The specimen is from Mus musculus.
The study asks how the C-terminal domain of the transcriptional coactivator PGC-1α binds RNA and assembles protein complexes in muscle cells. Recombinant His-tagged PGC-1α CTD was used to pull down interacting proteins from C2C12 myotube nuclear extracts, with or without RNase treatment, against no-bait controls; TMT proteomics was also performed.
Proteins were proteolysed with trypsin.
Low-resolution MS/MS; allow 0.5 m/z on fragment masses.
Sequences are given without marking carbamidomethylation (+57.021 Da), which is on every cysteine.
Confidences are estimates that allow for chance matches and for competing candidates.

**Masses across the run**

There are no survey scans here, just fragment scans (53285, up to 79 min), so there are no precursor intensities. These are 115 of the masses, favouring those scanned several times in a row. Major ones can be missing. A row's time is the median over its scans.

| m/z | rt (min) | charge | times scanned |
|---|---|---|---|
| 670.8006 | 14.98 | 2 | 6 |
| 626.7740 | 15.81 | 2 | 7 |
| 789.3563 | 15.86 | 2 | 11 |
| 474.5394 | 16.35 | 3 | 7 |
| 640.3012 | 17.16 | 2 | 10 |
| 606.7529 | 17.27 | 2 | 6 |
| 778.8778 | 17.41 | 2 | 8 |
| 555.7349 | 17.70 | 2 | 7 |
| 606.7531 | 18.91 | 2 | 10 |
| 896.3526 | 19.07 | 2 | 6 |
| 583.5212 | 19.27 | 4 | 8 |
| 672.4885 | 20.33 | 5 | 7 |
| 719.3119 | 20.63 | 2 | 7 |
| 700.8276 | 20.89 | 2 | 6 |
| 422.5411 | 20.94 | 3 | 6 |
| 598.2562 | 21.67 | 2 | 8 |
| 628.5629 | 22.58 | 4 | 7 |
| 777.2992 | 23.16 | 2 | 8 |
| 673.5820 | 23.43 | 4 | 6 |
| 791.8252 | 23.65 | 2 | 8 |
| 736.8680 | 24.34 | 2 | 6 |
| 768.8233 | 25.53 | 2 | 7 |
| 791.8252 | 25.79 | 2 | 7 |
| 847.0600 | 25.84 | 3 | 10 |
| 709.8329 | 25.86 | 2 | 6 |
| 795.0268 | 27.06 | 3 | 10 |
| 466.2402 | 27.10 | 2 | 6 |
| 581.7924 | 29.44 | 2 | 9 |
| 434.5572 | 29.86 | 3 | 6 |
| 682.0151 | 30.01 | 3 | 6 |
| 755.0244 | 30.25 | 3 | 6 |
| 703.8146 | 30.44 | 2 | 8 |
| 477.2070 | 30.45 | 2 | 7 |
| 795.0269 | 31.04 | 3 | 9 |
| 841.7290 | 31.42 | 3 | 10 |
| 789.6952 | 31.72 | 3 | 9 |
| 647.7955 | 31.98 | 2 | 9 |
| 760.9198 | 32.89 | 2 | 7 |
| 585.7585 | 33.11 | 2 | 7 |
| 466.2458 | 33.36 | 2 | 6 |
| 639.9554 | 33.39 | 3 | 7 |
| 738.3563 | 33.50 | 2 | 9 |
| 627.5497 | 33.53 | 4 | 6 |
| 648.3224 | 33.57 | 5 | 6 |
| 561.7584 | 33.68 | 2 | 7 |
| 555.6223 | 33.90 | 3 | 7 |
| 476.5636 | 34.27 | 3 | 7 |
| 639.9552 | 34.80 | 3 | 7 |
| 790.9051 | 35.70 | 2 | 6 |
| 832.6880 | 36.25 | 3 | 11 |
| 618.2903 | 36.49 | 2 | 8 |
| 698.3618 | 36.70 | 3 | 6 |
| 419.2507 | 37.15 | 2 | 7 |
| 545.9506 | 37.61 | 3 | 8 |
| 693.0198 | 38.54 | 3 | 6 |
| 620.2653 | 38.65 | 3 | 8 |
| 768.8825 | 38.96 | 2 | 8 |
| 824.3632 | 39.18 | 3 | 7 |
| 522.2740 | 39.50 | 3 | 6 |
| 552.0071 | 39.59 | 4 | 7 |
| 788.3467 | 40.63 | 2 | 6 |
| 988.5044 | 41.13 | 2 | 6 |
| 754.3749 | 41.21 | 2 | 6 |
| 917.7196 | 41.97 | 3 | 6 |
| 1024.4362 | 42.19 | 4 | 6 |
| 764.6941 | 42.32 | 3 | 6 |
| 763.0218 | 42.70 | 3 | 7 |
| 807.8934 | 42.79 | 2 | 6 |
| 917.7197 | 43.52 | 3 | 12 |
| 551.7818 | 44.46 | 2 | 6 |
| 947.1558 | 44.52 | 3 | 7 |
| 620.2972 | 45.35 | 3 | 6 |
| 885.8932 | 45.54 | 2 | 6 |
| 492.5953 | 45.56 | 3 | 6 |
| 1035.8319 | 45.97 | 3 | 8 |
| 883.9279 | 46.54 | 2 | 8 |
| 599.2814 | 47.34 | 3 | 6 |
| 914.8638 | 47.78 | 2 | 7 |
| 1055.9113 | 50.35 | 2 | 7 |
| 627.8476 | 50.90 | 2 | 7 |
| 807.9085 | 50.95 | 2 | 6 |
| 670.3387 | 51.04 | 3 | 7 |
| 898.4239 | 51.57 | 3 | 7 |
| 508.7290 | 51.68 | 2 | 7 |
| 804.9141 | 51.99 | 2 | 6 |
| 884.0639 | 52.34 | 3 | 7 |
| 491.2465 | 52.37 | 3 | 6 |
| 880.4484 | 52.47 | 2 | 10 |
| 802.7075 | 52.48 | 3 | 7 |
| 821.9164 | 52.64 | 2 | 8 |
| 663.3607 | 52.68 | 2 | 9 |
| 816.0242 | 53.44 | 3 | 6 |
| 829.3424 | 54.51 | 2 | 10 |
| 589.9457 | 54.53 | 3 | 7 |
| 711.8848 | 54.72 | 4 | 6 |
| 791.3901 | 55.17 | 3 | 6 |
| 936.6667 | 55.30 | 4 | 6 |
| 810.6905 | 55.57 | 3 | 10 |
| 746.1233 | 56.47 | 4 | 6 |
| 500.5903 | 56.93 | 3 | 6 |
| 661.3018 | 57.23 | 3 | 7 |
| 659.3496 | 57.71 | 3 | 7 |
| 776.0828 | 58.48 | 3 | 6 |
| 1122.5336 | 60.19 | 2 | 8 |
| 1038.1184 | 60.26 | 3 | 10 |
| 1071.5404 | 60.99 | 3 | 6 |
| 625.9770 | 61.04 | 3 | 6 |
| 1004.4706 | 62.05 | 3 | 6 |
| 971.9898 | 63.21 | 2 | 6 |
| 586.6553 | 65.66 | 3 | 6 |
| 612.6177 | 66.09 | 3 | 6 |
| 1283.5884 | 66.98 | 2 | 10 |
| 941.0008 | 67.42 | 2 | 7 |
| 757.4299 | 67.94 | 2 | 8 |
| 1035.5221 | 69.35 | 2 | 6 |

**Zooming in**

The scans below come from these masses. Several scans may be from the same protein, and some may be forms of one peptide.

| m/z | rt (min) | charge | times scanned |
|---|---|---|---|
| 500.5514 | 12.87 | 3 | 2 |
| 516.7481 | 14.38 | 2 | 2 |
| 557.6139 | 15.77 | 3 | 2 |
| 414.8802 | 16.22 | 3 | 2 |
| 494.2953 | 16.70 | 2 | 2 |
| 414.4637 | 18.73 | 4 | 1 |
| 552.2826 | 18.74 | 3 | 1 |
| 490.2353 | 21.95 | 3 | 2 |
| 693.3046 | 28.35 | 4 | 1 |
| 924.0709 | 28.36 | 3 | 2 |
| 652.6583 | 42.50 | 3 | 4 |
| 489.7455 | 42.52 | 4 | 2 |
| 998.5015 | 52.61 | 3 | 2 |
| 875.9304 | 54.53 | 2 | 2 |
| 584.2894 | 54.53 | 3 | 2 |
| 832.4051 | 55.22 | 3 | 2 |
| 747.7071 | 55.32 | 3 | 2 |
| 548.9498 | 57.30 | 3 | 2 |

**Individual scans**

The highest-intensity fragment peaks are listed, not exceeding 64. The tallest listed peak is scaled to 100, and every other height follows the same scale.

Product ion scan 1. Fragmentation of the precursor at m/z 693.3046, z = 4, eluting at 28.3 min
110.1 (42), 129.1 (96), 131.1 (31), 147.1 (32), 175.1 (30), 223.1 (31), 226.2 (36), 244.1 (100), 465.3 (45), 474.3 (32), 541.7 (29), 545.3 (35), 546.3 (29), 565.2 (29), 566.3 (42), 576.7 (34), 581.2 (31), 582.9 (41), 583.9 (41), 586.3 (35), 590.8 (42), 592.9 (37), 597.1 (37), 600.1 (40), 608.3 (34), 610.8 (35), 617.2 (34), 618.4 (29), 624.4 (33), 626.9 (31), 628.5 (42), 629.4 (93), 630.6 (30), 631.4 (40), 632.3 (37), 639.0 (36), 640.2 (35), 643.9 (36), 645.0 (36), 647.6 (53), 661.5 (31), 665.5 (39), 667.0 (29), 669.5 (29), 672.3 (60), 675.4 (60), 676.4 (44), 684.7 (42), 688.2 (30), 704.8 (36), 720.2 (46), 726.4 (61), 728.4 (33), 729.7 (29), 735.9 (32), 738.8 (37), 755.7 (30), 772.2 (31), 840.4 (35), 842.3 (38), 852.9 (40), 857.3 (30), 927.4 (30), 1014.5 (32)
Peak assignments: 147.1 (y1), 465.3 (y5), 566.3 (y6), 726.4 (y7), 840.4 (y8), 927.4 (y9), 1014.5 (y10), 244.1 (b2), 474.3 (b4), 545.3 (b5), 590.8 (b11^2), 647.6 (b12^2), 704.8 (b13^2)
Putative peptide: DKTEASAKDSFIDSSSSSSNCTSGSSK (confidence 99%)

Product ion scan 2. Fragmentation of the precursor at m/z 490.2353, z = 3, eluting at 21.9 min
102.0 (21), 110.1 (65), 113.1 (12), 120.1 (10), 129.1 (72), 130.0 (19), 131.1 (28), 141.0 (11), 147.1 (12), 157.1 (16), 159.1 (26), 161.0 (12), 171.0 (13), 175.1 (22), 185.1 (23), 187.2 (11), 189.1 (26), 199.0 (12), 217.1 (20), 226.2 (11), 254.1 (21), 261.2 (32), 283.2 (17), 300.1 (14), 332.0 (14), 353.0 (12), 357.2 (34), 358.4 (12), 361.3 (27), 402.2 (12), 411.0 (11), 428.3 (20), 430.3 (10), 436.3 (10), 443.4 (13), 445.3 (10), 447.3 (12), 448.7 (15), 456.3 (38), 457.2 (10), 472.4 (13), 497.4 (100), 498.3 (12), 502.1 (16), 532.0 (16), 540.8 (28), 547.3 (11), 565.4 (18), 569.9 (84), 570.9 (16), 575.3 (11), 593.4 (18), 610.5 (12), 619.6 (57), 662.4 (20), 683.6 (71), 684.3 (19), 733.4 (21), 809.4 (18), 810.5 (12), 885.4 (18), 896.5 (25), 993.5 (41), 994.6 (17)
Peak assignments: 147.1 (y1), 261.2 (y2), 447.3 (y4), 575.3 (y5), 662.4 (y6), 809.4 (y7), 896.5 (y8), 448.7 (y8^2), 993.5 (y9), 497.4 (y9^2), 540.8 (y10^2), 159.1 (b2), 547.3 (b11^2), 129.1 (y1-H2O), 131.1 (a2 or y2^2), 120.1 (Imm-F), 810.5 (y7+i), 994.6 (y9+i)
Putative peptide: ASETSPSFSKADNK (confidence 99%)

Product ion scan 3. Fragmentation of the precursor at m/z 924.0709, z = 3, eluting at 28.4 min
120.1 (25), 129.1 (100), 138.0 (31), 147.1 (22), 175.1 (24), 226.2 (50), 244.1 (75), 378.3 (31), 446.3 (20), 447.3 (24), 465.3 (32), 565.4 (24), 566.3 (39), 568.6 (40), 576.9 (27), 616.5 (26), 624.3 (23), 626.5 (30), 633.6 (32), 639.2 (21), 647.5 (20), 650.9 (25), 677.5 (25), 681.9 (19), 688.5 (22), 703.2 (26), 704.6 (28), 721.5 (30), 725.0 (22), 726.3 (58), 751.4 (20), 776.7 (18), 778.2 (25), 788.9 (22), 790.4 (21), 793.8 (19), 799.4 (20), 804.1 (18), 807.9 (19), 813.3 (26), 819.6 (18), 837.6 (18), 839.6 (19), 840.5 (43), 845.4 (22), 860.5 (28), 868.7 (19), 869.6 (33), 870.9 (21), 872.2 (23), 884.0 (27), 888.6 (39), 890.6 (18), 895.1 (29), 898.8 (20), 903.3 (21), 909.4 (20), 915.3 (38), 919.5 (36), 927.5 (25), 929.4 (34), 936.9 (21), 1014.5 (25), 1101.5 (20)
The same neutral mass as scan 1, at another charge and at about the same time. The peaks in common include scan 1's b12^2, y1, y5, y6, y7, y8, y9 and y10.
Peak assignments: 147.1 (y1), 378.3 (y4), 465.3 (y5), 566.3 (y6), 726.3 (y7), 840.5 (y8), 927.5 (y9), 1014.5 (y10), 1101.5 (y11), 681.9 (y14^2), 869.6 (y17^2), 244.1 (b2), 703.2 (b7), 647.5 (b12^2), 129.1 (y1-H2O), 447.3 (y5-H2O), 909.4 (y9-H2O), 226.2 (b2-H2O), 120.1 (Imm-F)
Putative peptide: DKTEASAKDSFIDSSSSSSNCTSGSSK (confidence 99%)

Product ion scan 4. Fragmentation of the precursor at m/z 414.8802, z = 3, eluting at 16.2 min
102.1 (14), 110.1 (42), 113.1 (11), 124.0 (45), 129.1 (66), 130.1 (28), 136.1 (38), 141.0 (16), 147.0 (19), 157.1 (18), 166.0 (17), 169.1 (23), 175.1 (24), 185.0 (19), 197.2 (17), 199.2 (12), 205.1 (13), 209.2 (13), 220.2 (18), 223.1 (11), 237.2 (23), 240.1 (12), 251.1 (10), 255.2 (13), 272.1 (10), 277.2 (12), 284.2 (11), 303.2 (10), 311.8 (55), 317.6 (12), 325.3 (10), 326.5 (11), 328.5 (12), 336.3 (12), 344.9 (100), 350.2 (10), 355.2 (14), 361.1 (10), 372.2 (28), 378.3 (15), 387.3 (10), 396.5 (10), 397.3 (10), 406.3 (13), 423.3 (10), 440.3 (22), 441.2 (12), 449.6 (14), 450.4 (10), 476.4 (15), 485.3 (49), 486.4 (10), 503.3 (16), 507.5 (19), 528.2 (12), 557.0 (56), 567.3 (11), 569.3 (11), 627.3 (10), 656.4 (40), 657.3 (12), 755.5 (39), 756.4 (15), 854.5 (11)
Peak assignments: 147.0 (y1), 303.2 (y2), 440.3 (y3), 569.3 (y4), 656.4 (y5), 755.5 (y6), 378.3 (y6^2), 854.5 (y7), 476.4 (y8^2), 205.1 (b2), 129.1 (y1-H2O), 423.3 (y3-NH3), 110.1 (Imm-H), 657.3 (y5+i), 756.4 (y6+i)
Putative peptide: GM[Oxidation]SPVVSEHRK (confidence 99%)

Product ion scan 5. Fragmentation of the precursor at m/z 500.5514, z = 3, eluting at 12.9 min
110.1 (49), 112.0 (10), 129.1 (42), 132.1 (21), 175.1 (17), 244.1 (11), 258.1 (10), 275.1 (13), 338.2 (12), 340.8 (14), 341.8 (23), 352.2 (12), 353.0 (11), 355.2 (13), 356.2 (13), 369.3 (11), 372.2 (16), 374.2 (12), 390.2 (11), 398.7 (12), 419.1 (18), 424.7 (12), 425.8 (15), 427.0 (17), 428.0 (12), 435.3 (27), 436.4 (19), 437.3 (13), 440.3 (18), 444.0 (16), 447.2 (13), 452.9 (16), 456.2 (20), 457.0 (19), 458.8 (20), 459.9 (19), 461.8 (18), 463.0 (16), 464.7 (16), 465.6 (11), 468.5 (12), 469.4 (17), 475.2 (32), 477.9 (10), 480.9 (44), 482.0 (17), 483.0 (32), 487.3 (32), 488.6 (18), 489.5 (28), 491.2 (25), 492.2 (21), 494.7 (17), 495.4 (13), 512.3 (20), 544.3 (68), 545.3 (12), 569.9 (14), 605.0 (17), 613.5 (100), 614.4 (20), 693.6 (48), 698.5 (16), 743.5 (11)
Peak assignments: 175.1 (y1), 390.2 (y3), 487.3 (y4), 544.3 (y5), 512.3 (y9^2), 569.9 (y10^2), 613.5 (y11^2), 693.6 (y12^2), 275.1 (b2), 258.1 (y2-H2O or b2-NH3), 494.7 (precursor-H2O^3), 110.1 (Imm-H), 545.3 (y5+i)
Putative peptide: NCSDREGHGPNTR (confidence 99%)

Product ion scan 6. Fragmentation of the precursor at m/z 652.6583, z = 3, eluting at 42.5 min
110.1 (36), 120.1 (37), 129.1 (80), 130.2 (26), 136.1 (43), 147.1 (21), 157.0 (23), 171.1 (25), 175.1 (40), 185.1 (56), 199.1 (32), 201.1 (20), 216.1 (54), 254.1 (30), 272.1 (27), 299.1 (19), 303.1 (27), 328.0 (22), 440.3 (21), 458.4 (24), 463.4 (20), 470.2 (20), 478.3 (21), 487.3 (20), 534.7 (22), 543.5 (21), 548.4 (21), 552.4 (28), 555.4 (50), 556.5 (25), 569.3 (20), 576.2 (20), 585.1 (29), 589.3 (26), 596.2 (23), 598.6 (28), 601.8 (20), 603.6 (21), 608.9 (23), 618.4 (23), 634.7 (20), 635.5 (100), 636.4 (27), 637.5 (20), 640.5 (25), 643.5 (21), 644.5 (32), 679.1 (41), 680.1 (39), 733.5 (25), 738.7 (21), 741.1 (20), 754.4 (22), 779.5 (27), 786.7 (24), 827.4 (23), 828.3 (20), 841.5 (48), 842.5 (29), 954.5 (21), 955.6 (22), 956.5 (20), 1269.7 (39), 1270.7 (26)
Peak assignments: 175.1 (y1), 440.3 (y3), 569.3 (y4), 640.5 (y5), 754.4 (y6), 841.5 (y7), 954.5 (y8), 543.5 (y9^2), 1269.7 (y11), 635.5 (y11^2), 679.1 (y12^2), 216.1 (b2), 487.3 (b5), 601.8 (b12^2), 157.0 (y1-H2O), 199.1 (b2-NH3), 470.2 (b5-NH3), 303.1 (b3 or y2), 552.4 (y4-NH3 or y15^3), 827.4 (b16^2 or y15^2), 110.1 (Imm-H), 842.5 (y7+i), 1270.7 (y11+i)
Putative peptide: TNSPSISPSMLSNAEHKR (confidence 99%)

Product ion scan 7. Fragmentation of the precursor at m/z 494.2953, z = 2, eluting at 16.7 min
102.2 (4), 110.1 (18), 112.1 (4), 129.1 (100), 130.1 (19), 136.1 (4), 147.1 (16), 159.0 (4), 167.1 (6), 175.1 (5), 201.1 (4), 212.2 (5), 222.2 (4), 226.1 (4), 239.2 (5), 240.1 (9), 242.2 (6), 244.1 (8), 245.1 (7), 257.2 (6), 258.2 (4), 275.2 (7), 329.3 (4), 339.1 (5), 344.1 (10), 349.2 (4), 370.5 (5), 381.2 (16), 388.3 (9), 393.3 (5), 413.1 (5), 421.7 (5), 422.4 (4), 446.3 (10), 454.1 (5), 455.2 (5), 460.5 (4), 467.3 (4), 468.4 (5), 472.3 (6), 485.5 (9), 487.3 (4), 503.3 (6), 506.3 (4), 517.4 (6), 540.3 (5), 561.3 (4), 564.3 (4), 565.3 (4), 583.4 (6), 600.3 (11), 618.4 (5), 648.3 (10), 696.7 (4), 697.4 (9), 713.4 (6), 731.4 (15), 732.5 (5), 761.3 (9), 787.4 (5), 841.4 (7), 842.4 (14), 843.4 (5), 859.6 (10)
Peak assignments: 147.1 (y1), 275.2 (y2), 388.3 (y3), 503.3 (y4), 618.4 (y5), 731.4 (y6), 859.6 (y7), 600.3 (b5), 129.1 (y1-H2O), 842.4 (y7-NH3), 239.2 (b2-H2O), 240.1 (b2-NH3), 467.3 (b4-H2O), 583.4 (b5-NH3), 485.5 (precursor-H2O^2), 732.5 (y6+i), 843.4 (y7-NH3+i)
Putative peptide: KQIDDLKK (confidence 99%)

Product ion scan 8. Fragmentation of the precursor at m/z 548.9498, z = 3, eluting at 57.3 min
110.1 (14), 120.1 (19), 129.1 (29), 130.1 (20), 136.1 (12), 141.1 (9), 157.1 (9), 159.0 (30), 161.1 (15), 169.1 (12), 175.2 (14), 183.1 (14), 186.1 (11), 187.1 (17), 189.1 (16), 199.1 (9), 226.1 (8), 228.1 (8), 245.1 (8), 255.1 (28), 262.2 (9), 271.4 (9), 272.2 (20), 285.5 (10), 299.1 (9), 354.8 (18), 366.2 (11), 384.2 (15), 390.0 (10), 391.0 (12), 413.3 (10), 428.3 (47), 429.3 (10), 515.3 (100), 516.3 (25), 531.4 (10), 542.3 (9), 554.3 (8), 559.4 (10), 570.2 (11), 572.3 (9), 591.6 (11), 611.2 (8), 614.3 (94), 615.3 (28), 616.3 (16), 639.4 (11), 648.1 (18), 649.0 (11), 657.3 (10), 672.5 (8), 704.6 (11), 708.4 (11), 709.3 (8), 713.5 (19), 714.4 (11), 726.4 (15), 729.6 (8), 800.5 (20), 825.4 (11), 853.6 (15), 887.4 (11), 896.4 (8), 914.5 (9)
Peak assignments: 175.2 (y1), 272.2 (y2), 428.3 (y4), 515.3 (y5), 614.3 (y6), 713.5 (y7), 800.5 (y8), 887.4 (y9), 189.1 (b2), 572.3 (b7), 255.1 (y2-NH3), 554.3 (b7-H2O), 914.5 (b10-H2O), 161.1 (a2), 159.0 (Imm-W), 429.3 (y4+i), 615.3 (y6+i), 714.4 (y7+i)
Putative peptide: TSPAGGTWSSVVSGVPR (confidence 99%)

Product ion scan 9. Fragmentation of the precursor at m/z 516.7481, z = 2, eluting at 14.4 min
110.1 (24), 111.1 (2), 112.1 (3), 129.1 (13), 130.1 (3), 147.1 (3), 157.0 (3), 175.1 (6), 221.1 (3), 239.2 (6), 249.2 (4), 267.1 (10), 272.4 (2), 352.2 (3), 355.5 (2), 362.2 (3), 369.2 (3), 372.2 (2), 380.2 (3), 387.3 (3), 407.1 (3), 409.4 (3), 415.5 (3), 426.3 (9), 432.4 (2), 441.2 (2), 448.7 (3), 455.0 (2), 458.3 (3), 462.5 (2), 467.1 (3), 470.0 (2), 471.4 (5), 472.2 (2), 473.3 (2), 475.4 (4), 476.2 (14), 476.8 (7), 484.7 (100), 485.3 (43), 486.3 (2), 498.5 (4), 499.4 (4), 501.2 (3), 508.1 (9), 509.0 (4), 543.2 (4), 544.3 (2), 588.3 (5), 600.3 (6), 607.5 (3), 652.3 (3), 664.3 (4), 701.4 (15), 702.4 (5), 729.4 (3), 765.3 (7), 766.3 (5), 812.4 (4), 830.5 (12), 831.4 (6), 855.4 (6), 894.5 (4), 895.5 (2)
Peak assignments: 175.1 (y1), 272.4 (y2), 369.2 (y3), 426.3 (y4), 729.4 (y7), 664.3 (b6), 352.2 (y3-NH3), 129.1 (a1), 830.5 (a8), 508.1 (precursor-H2O^2)
Putative peptide: RM[Oxidation]SSEGPPR (confidence 90%)

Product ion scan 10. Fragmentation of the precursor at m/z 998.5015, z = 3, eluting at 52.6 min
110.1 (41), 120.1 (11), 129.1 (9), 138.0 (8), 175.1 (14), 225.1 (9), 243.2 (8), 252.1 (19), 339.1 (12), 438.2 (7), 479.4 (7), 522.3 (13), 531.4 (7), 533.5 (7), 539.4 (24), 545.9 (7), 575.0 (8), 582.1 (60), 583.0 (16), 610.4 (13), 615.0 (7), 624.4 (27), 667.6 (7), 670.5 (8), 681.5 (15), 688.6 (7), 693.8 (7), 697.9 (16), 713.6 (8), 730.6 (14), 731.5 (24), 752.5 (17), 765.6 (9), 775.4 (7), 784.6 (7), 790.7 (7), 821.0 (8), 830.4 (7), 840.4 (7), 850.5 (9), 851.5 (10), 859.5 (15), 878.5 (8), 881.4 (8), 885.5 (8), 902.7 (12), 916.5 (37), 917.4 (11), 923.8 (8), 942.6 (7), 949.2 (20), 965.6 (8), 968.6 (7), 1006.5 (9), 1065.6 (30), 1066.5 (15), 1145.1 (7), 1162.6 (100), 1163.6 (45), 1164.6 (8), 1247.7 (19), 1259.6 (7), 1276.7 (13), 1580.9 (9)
Peak assignments: 175.1 (y1), 539.4 (y5), 610.4 (y6), 681.5 (y7), 752.5 (y8), 968.6 (y10), 1065.6 (y11), 533.5 (y11^2), 1162.6 (y12), 582.1 (y12^2), 1276.7 (y13), 784.6 (y23^3), 1247.7 (b13), 624.4 (b13^2), 697.9 (b14^2), 1580.9 (b16), 859.5 (b17^2), 916.5 (b18^2), 522.3 (y5-NH3), 1259.6 (y13-NH3), 850.5 (b17-H2O^2), 110.1 (Imm-H), 120.1 (Imm-F), 1066.5 (y11+i), 1163.6 (y12+i)
Putative peptide: VSAGR[Dimethyl]GSMSSGLEFVSHNPPSEAAAPPVAR (confidence 25%)

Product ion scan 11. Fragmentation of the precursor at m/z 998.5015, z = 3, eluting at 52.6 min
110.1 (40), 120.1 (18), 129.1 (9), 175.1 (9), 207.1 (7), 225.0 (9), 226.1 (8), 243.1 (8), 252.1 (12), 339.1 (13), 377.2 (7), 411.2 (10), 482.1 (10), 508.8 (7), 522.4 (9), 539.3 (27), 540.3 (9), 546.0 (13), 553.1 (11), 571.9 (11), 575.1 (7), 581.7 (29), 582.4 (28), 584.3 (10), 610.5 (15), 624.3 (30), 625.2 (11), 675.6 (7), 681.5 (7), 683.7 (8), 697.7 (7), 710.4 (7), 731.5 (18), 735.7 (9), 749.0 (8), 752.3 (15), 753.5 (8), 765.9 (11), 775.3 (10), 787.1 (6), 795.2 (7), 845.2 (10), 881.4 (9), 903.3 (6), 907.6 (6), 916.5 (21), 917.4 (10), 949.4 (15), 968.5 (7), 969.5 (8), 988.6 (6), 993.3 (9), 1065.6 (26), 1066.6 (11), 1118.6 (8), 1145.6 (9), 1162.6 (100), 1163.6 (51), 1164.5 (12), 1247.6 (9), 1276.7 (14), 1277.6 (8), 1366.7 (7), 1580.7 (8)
Peak assignments: 175.1 (y1), 539.3 (y5), 610.5 (y6), 681.5 (y7), 377.2 (y8^2), 881.4 (y9), 968.5 (y10), 1065.6 (y11), 1162.6 (y12), 1276.7 (y13), 1118.6 (b12), 1247.6 (b13), 624.3 (b13^2), 1580.7 (b16), 916.5 (b18^2), 522.4 (y5-NH3), 1145.6 (y12-NH3), 988.6 (b11-NH3), 907.6 (b18-H2O^2), 1366.7 (a14), 110.1 (Imm-H), 120.1 (Imm-F), 540.3 (y5+i), 1066.6 (y11+i), 1163.6 (y12+i), 1277.6 (y13+i)
Putative peptide: VSAGR[Dimethyl]GSMSSGLEFVSHNPPSEAAAPPVAR (confidence 80%)

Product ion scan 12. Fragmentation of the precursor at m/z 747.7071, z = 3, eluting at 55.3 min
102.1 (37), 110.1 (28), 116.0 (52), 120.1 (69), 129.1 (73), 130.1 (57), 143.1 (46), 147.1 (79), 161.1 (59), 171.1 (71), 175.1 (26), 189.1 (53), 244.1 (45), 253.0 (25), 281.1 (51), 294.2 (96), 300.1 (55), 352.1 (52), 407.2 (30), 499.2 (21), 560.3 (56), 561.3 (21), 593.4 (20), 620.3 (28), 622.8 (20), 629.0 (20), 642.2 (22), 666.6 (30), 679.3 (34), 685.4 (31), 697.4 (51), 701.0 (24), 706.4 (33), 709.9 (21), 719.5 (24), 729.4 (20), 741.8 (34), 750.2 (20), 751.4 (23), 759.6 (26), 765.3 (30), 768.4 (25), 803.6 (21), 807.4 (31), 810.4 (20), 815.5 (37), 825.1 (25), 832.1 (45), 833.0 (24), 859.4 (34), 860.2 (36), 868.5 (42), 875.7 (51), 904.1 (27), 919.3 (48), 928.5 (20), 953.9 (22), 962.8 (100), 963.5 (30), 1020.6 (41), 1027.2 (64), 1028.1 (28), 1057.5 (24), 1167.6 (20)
Peak assignments: 147.1 (y1), 294.2 (y2), 407.2 (y3), 593.4 (y5), 803.6 (y13^2), 832.1 (y14^2), 875.7 (y15^2), 919.3 (y16^2), 962.8 (y17^2), 642.2 (y17^3), 1027.2 (y18^2), 189.1 (b2), 825.1 (b15^2), 868.5 (b16^2), 129.1 (y1-H2O), 300.1 (b3-H2O), 751.4 (b14-H2O^2), 161.1 (a2), 741.8 (precursor-H2O^3), 120.1 (Imm-F)
Putative peptide: STESSSGPKREEIMESVLFK (confidence 99%)

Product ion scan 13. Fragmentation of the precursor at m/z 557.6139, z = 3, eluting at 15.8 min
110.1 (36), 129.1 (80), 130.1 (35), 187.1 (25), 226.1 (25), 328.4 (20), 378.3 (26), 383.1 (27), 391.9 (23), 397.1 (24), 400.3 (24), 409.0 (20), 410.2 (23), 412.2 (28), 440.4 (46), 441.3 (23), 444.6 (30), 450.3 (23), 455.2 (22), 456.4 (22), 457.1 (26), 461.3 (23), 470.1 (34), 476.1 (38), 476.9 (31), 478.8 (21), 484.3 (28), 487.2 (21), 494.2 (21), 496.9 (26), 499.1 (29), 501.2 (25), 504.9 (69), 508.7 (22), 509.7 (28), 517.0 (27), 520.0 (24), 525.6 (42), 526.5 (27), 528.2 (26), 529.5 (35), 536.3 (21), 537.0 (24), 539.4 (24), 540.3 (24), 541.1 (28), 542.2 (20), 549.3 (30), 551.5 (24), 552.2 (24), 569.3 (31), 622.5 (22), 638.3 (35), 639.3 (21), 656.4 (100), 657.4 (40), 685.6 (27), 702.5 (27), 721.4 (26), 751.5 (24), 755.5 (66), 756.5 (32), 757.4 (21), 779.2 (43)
Against scan 4, this peptide measures about 428.20 Da heavier. The peaks in common include that scan's y3, y4, y5, y6 and y8^2.
Peak assignments: 440.4 (y3), 569.3 (y4), 656.4 (y5), 755.5 (y6), 476.1 (y8^2), 520.0 (y9^2), 187.1 (b2), 129.1 (y1-H2O), 412.2 (b4-NH3), 110.1 (Imm-H), 657.4 (y5+i), 756.5 (y6+i)
Putative peptide: ADNKGM[Oxidation]SPVVSEHRK (confidence 99%)

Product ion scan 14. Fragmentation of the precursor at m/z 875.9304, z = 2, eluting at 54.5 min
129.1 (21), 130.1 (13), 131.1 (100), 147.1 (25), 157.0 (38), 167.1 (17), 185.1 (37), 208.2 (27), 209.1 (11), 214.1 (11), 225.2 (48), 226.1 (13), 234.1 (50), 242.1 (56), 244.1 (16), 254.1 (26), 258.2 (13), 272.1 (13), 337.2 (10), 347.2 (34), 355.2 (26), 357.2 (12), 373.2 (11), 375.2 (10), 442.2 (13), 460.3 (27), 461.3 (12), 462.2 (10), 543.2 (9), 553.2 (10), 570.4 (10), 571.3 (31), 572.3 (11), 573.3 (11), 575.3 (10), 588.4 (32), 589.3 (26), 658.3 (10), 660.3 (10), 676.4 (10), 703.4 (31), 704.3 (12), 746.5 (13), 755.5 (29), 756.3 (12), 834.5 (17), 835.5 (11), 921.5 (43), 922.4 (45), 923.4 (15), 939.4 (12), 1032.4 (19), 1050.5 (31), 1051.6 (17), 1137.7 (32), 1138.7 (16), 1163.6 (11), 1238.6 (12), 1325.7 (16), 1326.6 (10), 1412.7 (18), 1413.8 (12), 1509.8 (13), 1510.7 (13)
Peak assignments: 147.1 (y1), 234.1 (y2), 347.2 (y3), 460.3 (y4), 588.4 (y5), 703.4 (y6), 834.5 (y7), 921.5 (y8), 1050.5 (y9), 1137.7 (y10), 1238.6 (y11), 1325.7 (y12), 1412.7 (y13), 1509.8 (y14), 755.5 (y14^2), 242.1 (b2), 1163.6 (b11), 129.1 (y1-H2O), 442.2 (y4-H2O), 570.4 (y5-H2O), 571.3 (y5-NH3), 746.5 (y14-H2O^2), 225.2 (b2-NH3), 214.1 (a2), 572.3 (y5-NH3+i), 704.3 (y6+i), 835.5 (y7+i), 1051.6 (y9+i), 1138.7 (y10+i), 1326.6 (y12+i), 1413.8 (y13+i), 1510.7 (y14+i)
Putative peptide: LQPSSTSESMDQLLSK (confidence 99%)

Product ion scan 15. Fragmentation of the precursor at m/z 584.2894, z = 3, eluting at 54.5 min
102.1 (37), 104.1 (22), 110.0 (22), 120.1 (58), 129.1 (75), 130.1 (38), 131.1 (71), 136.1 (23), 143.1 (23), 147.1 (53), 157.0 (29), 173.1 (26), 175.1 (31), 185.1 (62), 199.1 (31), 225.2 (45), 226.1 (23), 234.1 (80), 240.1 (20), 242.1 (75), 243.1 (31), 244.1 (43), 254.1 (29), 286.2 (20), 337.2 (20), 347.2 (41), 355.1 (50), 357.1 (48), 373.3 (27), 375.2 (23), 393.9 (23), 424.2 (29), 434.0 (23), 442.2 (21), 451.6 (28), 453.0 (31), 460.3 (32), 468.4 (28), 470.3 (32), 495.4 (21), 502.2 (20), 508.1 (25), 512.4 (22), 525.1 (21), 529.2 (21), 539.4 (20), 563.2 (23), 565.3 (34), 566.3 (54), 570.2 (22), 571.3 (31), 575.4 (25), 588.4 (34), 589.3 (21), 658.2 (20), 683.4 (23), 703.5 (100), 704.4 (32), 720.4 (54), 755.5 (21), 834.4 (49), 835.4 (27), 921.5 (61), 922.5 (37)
The same neutral mass as scan 14, in a different charge state and at about the same time. Shared peaks include scan 14's y2, y3, y4, y5, y6, y7, y8 and y14^2.
Peak assignments: 147.1 (y1), 234.1 (y2), 347.2 (y3), 460.3 (y4), 588.4 (y5), 703.5 (y6), 834.4 (y7), 921.5 (y8), 755.5 (y14^2), 242.1 (b2), 129.1 (y1-H2O), 225.2 (b2-NH3), 683.4 (b7-H2O), 104.1 (Imm-M), 704.4 (y6+i), 835.4 (y7+i), 922.5 (y8+i)
Putative peptide: LQPSSTSESMDQLLSK (confidence 99%)

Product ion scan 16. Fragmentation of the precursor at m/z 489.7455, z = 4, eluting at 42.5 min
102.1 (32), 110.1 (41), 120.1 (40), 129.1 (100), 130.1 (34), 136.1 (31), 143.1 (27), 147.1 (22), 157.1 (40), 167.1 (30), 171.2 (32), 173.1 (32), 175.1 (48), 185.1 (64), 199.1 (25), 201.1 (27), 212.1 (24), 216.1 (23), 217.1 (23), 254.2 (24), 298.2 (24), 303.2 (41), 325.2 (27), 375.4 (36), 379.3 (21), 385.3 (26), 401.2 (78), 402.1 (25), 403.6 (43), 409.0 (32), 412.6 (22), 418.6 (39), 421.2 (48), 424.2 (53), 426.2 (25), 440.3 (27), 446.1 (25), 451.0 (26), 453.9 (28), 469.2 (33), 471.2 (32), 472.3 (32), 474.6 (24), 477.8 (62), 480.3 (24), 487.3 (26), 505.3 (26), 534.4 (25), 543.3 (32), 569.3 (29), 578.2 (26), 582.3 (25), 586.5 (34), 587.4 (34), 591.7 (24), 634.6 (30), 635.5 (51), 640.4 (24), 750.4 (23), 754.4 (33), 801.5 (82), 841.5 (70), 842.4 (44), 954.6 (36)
Same neutral mass as scan 6, at another charge and at about the same time. Recurring here: scan 6's y3, y4, y5, y6, y7, y8, y9^2 and y11^2.
Peak assignments: 175.1 (y1), 303.2 (y2), 440.3 (y3), 569.3 (y4), 640.4 (y5), 754.4 (y6), 841.5 (y7), 954.6 (y8), 543.3 (y9^2), 635.5 (y11^2), 424.2 (y11^3), 216.1 (b2), 487.3 (b5), 157.1 (y1-H2O), 534.4 (y9-H2O^2), 199.1 (b2-NH3), 469.2 (b5-H2O), 582.3 (b6-H2O), 110.1 (Imm-H), 842.4 (y7+i)
Putative peptide: TNSPSISPSMLSNAEHKR (confidence 99%)

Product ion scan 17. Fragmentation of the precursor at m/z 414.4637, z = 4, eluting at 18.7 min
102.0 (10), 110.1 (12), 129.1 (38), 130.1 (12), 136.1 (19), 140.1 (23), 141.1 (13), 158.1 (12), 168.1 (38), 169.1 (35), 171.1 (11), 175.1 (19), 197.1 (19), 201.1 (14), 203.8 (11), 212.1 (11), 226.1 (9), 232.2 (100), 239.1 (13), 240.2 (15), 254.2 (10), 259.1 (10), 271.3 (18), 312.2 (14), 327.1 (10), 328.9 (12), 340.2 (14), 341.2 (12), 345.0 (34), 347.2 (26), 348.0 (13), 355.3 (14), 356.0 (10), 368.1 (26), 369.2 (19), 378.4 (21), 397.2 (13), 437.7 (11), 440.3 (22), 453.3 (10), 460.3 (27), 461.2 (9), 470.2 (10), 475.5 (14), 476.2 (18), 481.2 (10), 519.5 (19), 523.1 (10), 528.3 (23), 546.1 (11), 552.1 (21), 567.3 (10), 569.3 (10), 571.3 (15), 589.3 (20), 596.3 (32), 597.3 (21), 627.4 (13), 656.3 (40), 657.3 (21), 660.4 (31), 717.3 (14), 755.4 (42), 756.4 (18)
Relative to scan 13, the neutral mass is about 15.99 Da lighter. The peaks in common include scan 13's y3, y4, y5, y6 and y8^2.
Peak assignments: 440.3 (y3), 569.3 (y4), 656.3 (y5), 755.4 (y6), 476.2 (y8^2), 129.1 (y1-H2O), 110.1 (Imm-H), 657.3 (y5+i), 756.4 (y6+i)
Putative peptide: ADNKGMSPVVSEHRK (confidence 99%)

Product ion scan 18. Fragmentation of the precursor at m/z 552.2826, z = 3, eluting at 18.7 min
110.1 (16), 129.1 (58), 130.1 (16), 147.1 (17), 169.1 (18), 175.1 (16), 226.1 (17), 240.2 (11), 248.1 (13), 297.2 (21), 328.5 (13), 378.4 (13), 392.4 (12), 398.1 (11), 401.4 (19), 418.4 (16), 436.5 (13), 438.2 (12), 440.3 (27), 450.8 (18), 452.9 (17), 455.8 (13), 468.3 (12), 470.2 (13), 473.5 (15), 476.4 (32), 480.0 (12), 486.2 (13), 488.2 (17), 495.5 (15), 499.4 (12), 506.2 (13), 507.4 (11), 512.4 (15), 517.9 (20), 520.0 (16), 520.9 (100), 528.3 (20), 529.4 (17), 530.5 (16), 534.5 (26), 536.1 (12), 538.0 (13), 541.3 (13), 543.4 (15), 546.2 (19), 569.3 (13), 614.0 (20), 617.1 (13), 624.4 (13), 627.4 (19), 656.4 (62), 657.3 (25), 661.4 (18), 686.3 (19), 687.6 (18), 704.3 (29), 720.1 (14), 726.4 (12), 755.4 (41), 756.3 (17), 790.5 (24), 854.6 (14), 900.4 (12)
The same neutral mass as scan 17, in a different charge state and at about the same time. The peaks in common include that scan's y3, y4, y5, y6 and y8^2.
Peak assignments: 147.1 (y1), 440.3 (y3), 569.3 (y4), 656.4 (y5), 755.4 (y6), 378.4 (y6^2), 854.6 (y7), 476.4 (y8^2), 520.0 (y9^2), 614.0 (y11^2), 486.2 (b5), 704.3 (b7), 401.4 (b8^2), 900.4 (b9), 450.8 (b9^2), 129.1 (y1-H2O), 169.1 (b2-H2O), 392.4 (b8-H2O^2), 110.1 (Imm-H), 657.3 (y5+i), 756.3 (y6+i)
Putative peptide: ADNKGMSPVVSEHRK (confidence 99%)

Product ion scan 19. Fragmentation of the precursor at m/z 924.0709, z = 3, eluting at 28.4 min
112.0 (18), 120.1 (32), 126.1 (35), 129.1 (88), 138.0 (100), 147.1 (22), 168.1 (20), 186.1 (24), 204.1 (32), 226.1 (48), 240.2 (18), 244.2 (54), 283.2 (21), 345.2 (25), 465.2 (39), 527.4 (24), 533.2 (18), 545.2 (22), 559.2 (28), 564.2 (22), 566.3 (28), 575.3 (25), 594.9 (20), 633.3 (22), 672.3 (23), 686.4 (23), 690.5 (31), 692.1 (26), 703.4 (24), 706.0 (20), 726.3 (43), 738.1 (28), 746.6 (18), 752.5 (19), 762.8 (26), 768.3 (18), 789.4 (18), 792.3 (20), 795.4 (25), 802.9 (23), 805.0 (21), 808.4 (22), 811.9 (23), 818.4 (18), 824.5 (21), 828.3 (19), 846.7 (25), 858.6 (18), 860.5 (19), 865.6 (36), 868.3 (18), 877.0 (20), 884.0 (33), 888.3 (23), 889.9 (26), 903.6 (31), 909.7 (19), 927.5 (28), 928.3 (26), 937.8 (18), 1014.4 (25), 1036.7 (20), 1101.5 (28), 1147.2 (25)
The same precursor as scan 3 and at about the same time. Recurring here: that scan's b7, y1, y5, y6, y7, y9, y10 and y11.
Peak assignments: 147.1 (y1), 465.2 (y5), 566.3 (y6), 726.3 (y7), 927.5 (y9), 1014.4 (y10), 1101.5 (y11), 594.9 (y12^2), 244.2 (b2), 345.2 (b3), 545.2 (b5), 703.4 (b7), 846.7 (b25^3), 129.1 (y1-H2O), 226.1 (b2-H2O), 527.4 (b5-H2O), 686.4 (b7-NH3), 120.1 (Imm-F)
Putative peptide: DKTEASAKDSFIDSSSSSSNCTSGSSK (confidence 99%)

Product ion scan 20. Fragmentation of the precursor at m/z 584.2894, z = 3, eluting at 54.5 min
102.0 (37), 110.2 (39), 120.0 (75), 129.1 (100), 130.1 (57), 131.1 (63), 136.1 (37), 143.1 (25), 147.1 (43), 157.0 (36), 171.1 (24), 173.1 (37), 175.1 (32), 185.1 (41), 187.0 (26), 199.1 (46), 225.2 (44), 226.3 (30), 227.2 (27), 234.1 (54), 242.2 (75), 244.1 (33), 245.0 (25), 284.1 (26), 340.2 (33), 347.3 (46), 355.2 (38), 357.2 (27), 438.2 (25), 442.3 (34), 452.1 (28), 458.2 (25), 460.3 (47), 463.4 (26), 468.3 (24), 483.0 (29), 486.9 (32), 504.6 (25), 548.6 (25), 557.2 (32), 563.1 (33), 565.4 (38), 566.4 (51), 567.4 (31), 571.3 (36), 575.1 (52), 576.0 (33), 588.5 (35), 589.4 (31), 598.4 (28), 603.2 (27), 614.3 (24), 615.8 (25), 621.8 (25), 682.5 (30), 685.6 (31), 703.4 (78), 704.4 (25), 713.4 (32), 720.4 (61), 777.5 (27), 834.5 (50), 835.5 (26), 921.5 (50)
Same precursor as scan 15 and at about the same time. Shared peaks include scan 15's y1, y2, y3, y4, y5, y6, y7 and y8.
Peak assignments: 147.1 (y1), 234.1 (y2), 347.3 (y3), 460.3 (y4), 588.5 (y5), 703.4 (y6), 834.5 (y7), 921.5 (y8), 242.2 (b2), 614.3 (b6), 129.1 (y1-H2O), 704.4 (y6+i), 835.5 (y7+i)
Putative peptide: LQPSSTSESMDQLLSK (confidence 99%)

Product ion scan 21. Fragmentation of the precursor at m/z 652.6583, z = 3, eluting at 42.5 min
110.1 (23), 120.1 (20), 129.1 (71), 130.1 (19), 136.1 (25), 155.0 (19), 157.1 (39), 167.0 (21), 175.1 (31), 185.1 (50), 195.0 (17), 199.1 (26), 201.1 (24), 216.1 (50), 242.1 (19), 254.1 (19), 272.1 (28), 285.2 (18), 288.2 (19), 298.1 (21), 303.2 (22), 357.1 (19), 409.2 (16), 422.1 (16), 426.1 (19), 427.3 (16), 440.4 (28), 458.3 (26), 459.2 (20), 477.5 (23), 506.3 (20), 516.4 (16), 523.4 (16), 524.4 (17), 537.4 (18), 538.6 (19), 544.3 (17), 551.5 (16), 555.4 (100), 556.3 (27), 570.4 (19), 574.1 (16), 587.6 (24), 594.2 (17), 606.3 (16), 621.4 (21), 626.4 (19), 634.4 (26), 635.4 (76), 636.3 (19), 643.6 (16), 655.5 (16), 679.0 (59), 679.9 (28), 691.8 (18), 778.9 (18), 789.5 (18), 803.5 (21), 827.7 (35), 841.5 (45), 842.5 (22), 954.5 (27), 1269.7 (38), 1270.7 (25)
Same precursor as scan 6 and at about the same time. The peaks in common include that scan's b2, y1, y3, y7, y8, y11, y11^2 and y12^2.
Peak assignments: 175.1 (y1), 440.4 (y3), 841.5 (y7), 954.5 (y8), 1269.7 (y11), 635.4 (y11^2), 679.0 (y12^2), 778.9 (y14^2), 216.1 (b2), 157.1 (y1-H2O), 199.1 (b2-NH3), 303.2 (b3 or y2), 827.7 (y15^2 or b16^2), 110.1 (Imm-H), 842.5 (y7+i), 1270.7 (y11+i)
Putative peptide: TNSPSISPSMLSNAEHKR (confidence 99%)

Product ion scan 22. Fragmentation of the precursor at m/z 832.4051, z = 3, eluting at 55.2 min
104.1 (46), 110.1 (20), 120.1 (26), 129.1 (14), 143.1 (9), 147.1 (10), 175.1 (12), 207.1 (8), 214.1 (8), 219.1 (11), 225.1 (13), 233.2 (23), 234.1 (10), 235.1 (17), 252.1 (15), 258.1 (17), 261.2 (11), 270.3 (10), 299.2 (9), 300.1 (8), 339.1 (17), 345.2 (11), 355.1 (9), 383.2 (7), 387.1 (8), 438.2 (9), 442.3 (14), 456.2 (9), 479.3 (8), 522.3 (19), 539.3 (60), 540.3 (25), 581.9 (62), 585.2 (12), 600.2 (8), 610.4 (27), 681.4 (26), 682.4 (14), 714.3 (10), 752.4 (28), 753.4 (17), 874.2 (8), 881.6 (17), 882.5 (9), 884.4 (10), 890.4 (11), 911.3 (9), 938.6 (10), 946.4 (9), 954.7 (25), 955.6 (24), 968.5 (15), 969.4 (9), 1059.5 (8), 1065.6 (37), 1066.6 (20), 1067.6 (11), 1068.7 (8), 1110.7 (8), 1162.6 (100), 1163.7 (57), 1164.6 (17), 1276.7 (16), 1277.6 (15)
Peak assignments: 175.1 (y1), 345.2 (y3), 442.3 (y4), 539.3 (y5), 270.3 (y5^2), 610.4 (y6), 681.4 (y7), 752.4 (y8), 968.5 (y10), 1065.6 (y11), 1162.6 (y12), 581.9 (y12^2), 1276.7 (y13), 874.2 (y17^2), 938.6 (y18^2), 1110.7 (y22^2), 522.3 (y5-NH3), 258.1 (b3-H2O), 479.3 (a6), 104.1 (Imm-M), 110.1 (Imm-H), 120.1 (Imm-F), 540.3 (y5+i), 682.4 (y7+i), 753.4 (y8+i), 969.4 (y10+i), 1066.6 (y11+i), 1163.7 (y12+i), 1277.6 (y13+i)
Putative peptide: GSMSSGLEFVSHNPPSEAAAPPVAR (confidence 99%)

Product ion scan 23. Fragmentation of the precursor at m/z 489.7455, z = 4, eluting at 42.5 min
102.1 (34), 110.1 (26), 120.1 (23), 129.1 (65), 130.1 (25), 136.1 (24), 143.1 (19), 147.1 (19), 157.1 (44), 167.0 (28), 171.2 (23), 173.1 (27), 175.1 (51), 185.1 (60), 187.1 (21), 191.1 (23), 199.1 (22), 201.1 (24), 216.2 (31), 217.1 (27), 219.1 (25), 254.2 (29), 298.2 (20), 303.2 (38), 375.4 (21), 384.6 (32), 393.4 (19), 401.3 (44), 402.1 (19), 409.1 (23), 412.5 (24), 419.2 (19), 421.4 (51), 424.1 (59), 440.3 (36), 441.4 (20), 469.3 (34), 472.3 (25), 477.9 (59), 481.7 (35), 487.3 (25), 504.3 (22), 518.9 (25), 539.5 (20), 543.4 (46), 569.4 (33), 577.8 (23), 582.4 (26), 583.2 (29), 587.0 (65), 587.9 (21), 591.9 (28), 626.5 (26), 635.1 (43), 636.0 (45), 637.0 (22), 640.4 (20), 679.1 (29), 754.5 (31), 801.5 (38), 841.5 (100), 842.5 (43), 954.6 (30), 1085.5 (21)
Same precursor as scan 16 and at about the same time. Shared peaks include that scan's y3, y4, y5, y6, y7, y8, y9^2 and y11^3.
Peak assignments: 175.1 (y1), 440.3 (y3), 569.4 (y4), 640.4 (y5), 754.5 (y6), 841.5 (y7), 421.4 (y7^2), 954.6 (y8), 477.9 (y8^2), 1085.5 (y9), 543.4 (y9^2), 587.0 (y10^2), 424.1 (y11^3), 679.1 (y12^2), 216.2 (b2), 487.3 (b5), 157.1 (y1-H2O), 577.8 (y10-H2O^2), 626.5 (y11-H2O^2), 199.1 (b2-NH3), 582.4 (b6-H2O), 583.2 (b6-NH3), 303.2 (b3 or y2), 110.1 (Imm-H), 842.5 (y7+i)
Putative peptide: TNSPSISPSMLSNAEHKR (confidence 99%)

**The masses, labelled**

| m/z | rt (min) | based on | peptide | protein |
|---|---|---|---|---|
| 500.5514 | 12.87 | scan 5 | NCSDREGHGPNTR | Atxn2 |
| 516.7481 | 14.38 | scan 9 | RM[Oxidation]SSEGPPR | Atxn2 |
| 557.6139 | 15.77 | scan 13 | ADNKGM[Oxidation]SPVVSEHRK | Atxn2 |
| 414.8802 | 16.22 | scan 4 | GM[Oxidation]SPVVSEHRK | Atxn2 |
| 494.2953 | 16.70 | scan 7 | KQIDDLKK | Atxn2 |
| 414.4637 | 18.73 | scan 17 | ADNKGMSPVVSEHRK | Atxn2 |
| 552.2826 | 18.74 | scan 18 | ADNKGMSPVVSEHRK | Atxn2 |
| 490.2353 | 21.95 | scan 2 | ASETSPSFSKADNK | Atxn2 |
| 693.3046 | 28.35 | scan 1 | DKTEASAKDSFIDSSSSSSNCTSGSSK | Atxn2 |
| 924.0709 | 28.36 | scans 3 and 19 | DKTEASAKDSFIDSSSSSSNCTSGSSK | Atxn2 |
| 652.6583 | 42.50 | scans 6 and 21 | TNSPSISPSMLSNAEHKR | Atxn2 |
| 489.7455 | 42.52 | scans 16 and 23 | TNSPSISPSMLSNAEHKR | Atxn2 |
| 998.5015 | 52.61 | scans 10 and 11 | VSAGR[Dimethyl]GSMSSGLEFVSHNPPSEAAAPPVAR (uncertain) | Atxn2, if the peptide is right |
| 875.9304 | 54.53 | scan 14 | LQPSSTSESMDQLLSK | Atxn2 |
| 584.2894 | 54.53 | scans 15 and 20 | LQPSSTSESMDQLLSK | Atxn2 |
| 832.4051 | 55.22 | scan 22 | GSMSSGLEFVSHNPPSEAAAPPVAR | Atxn2 |
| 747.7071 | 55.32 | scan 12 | STESSSGPKREEIMESVLFK | Atxn2 |
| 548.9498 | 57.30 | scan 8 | TSPAGGTWSSVVSGVPR | Atxn2 |

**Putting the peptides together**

- Scans 1, 2, 3, 4, 5, 6, 7, 8, 9, 12, 13, 14, 15, 16, 17, 18, 19, 20, 21, 22 and 23: 12 peptides of Ataxin-2 (Atxn2, O70305). These scans cover residues 282-301, 446-458, 583-591, 610-651, 737-768, 775-790 and 803-847 of its 1285 residues. Scans 10 and 11 may belong here too.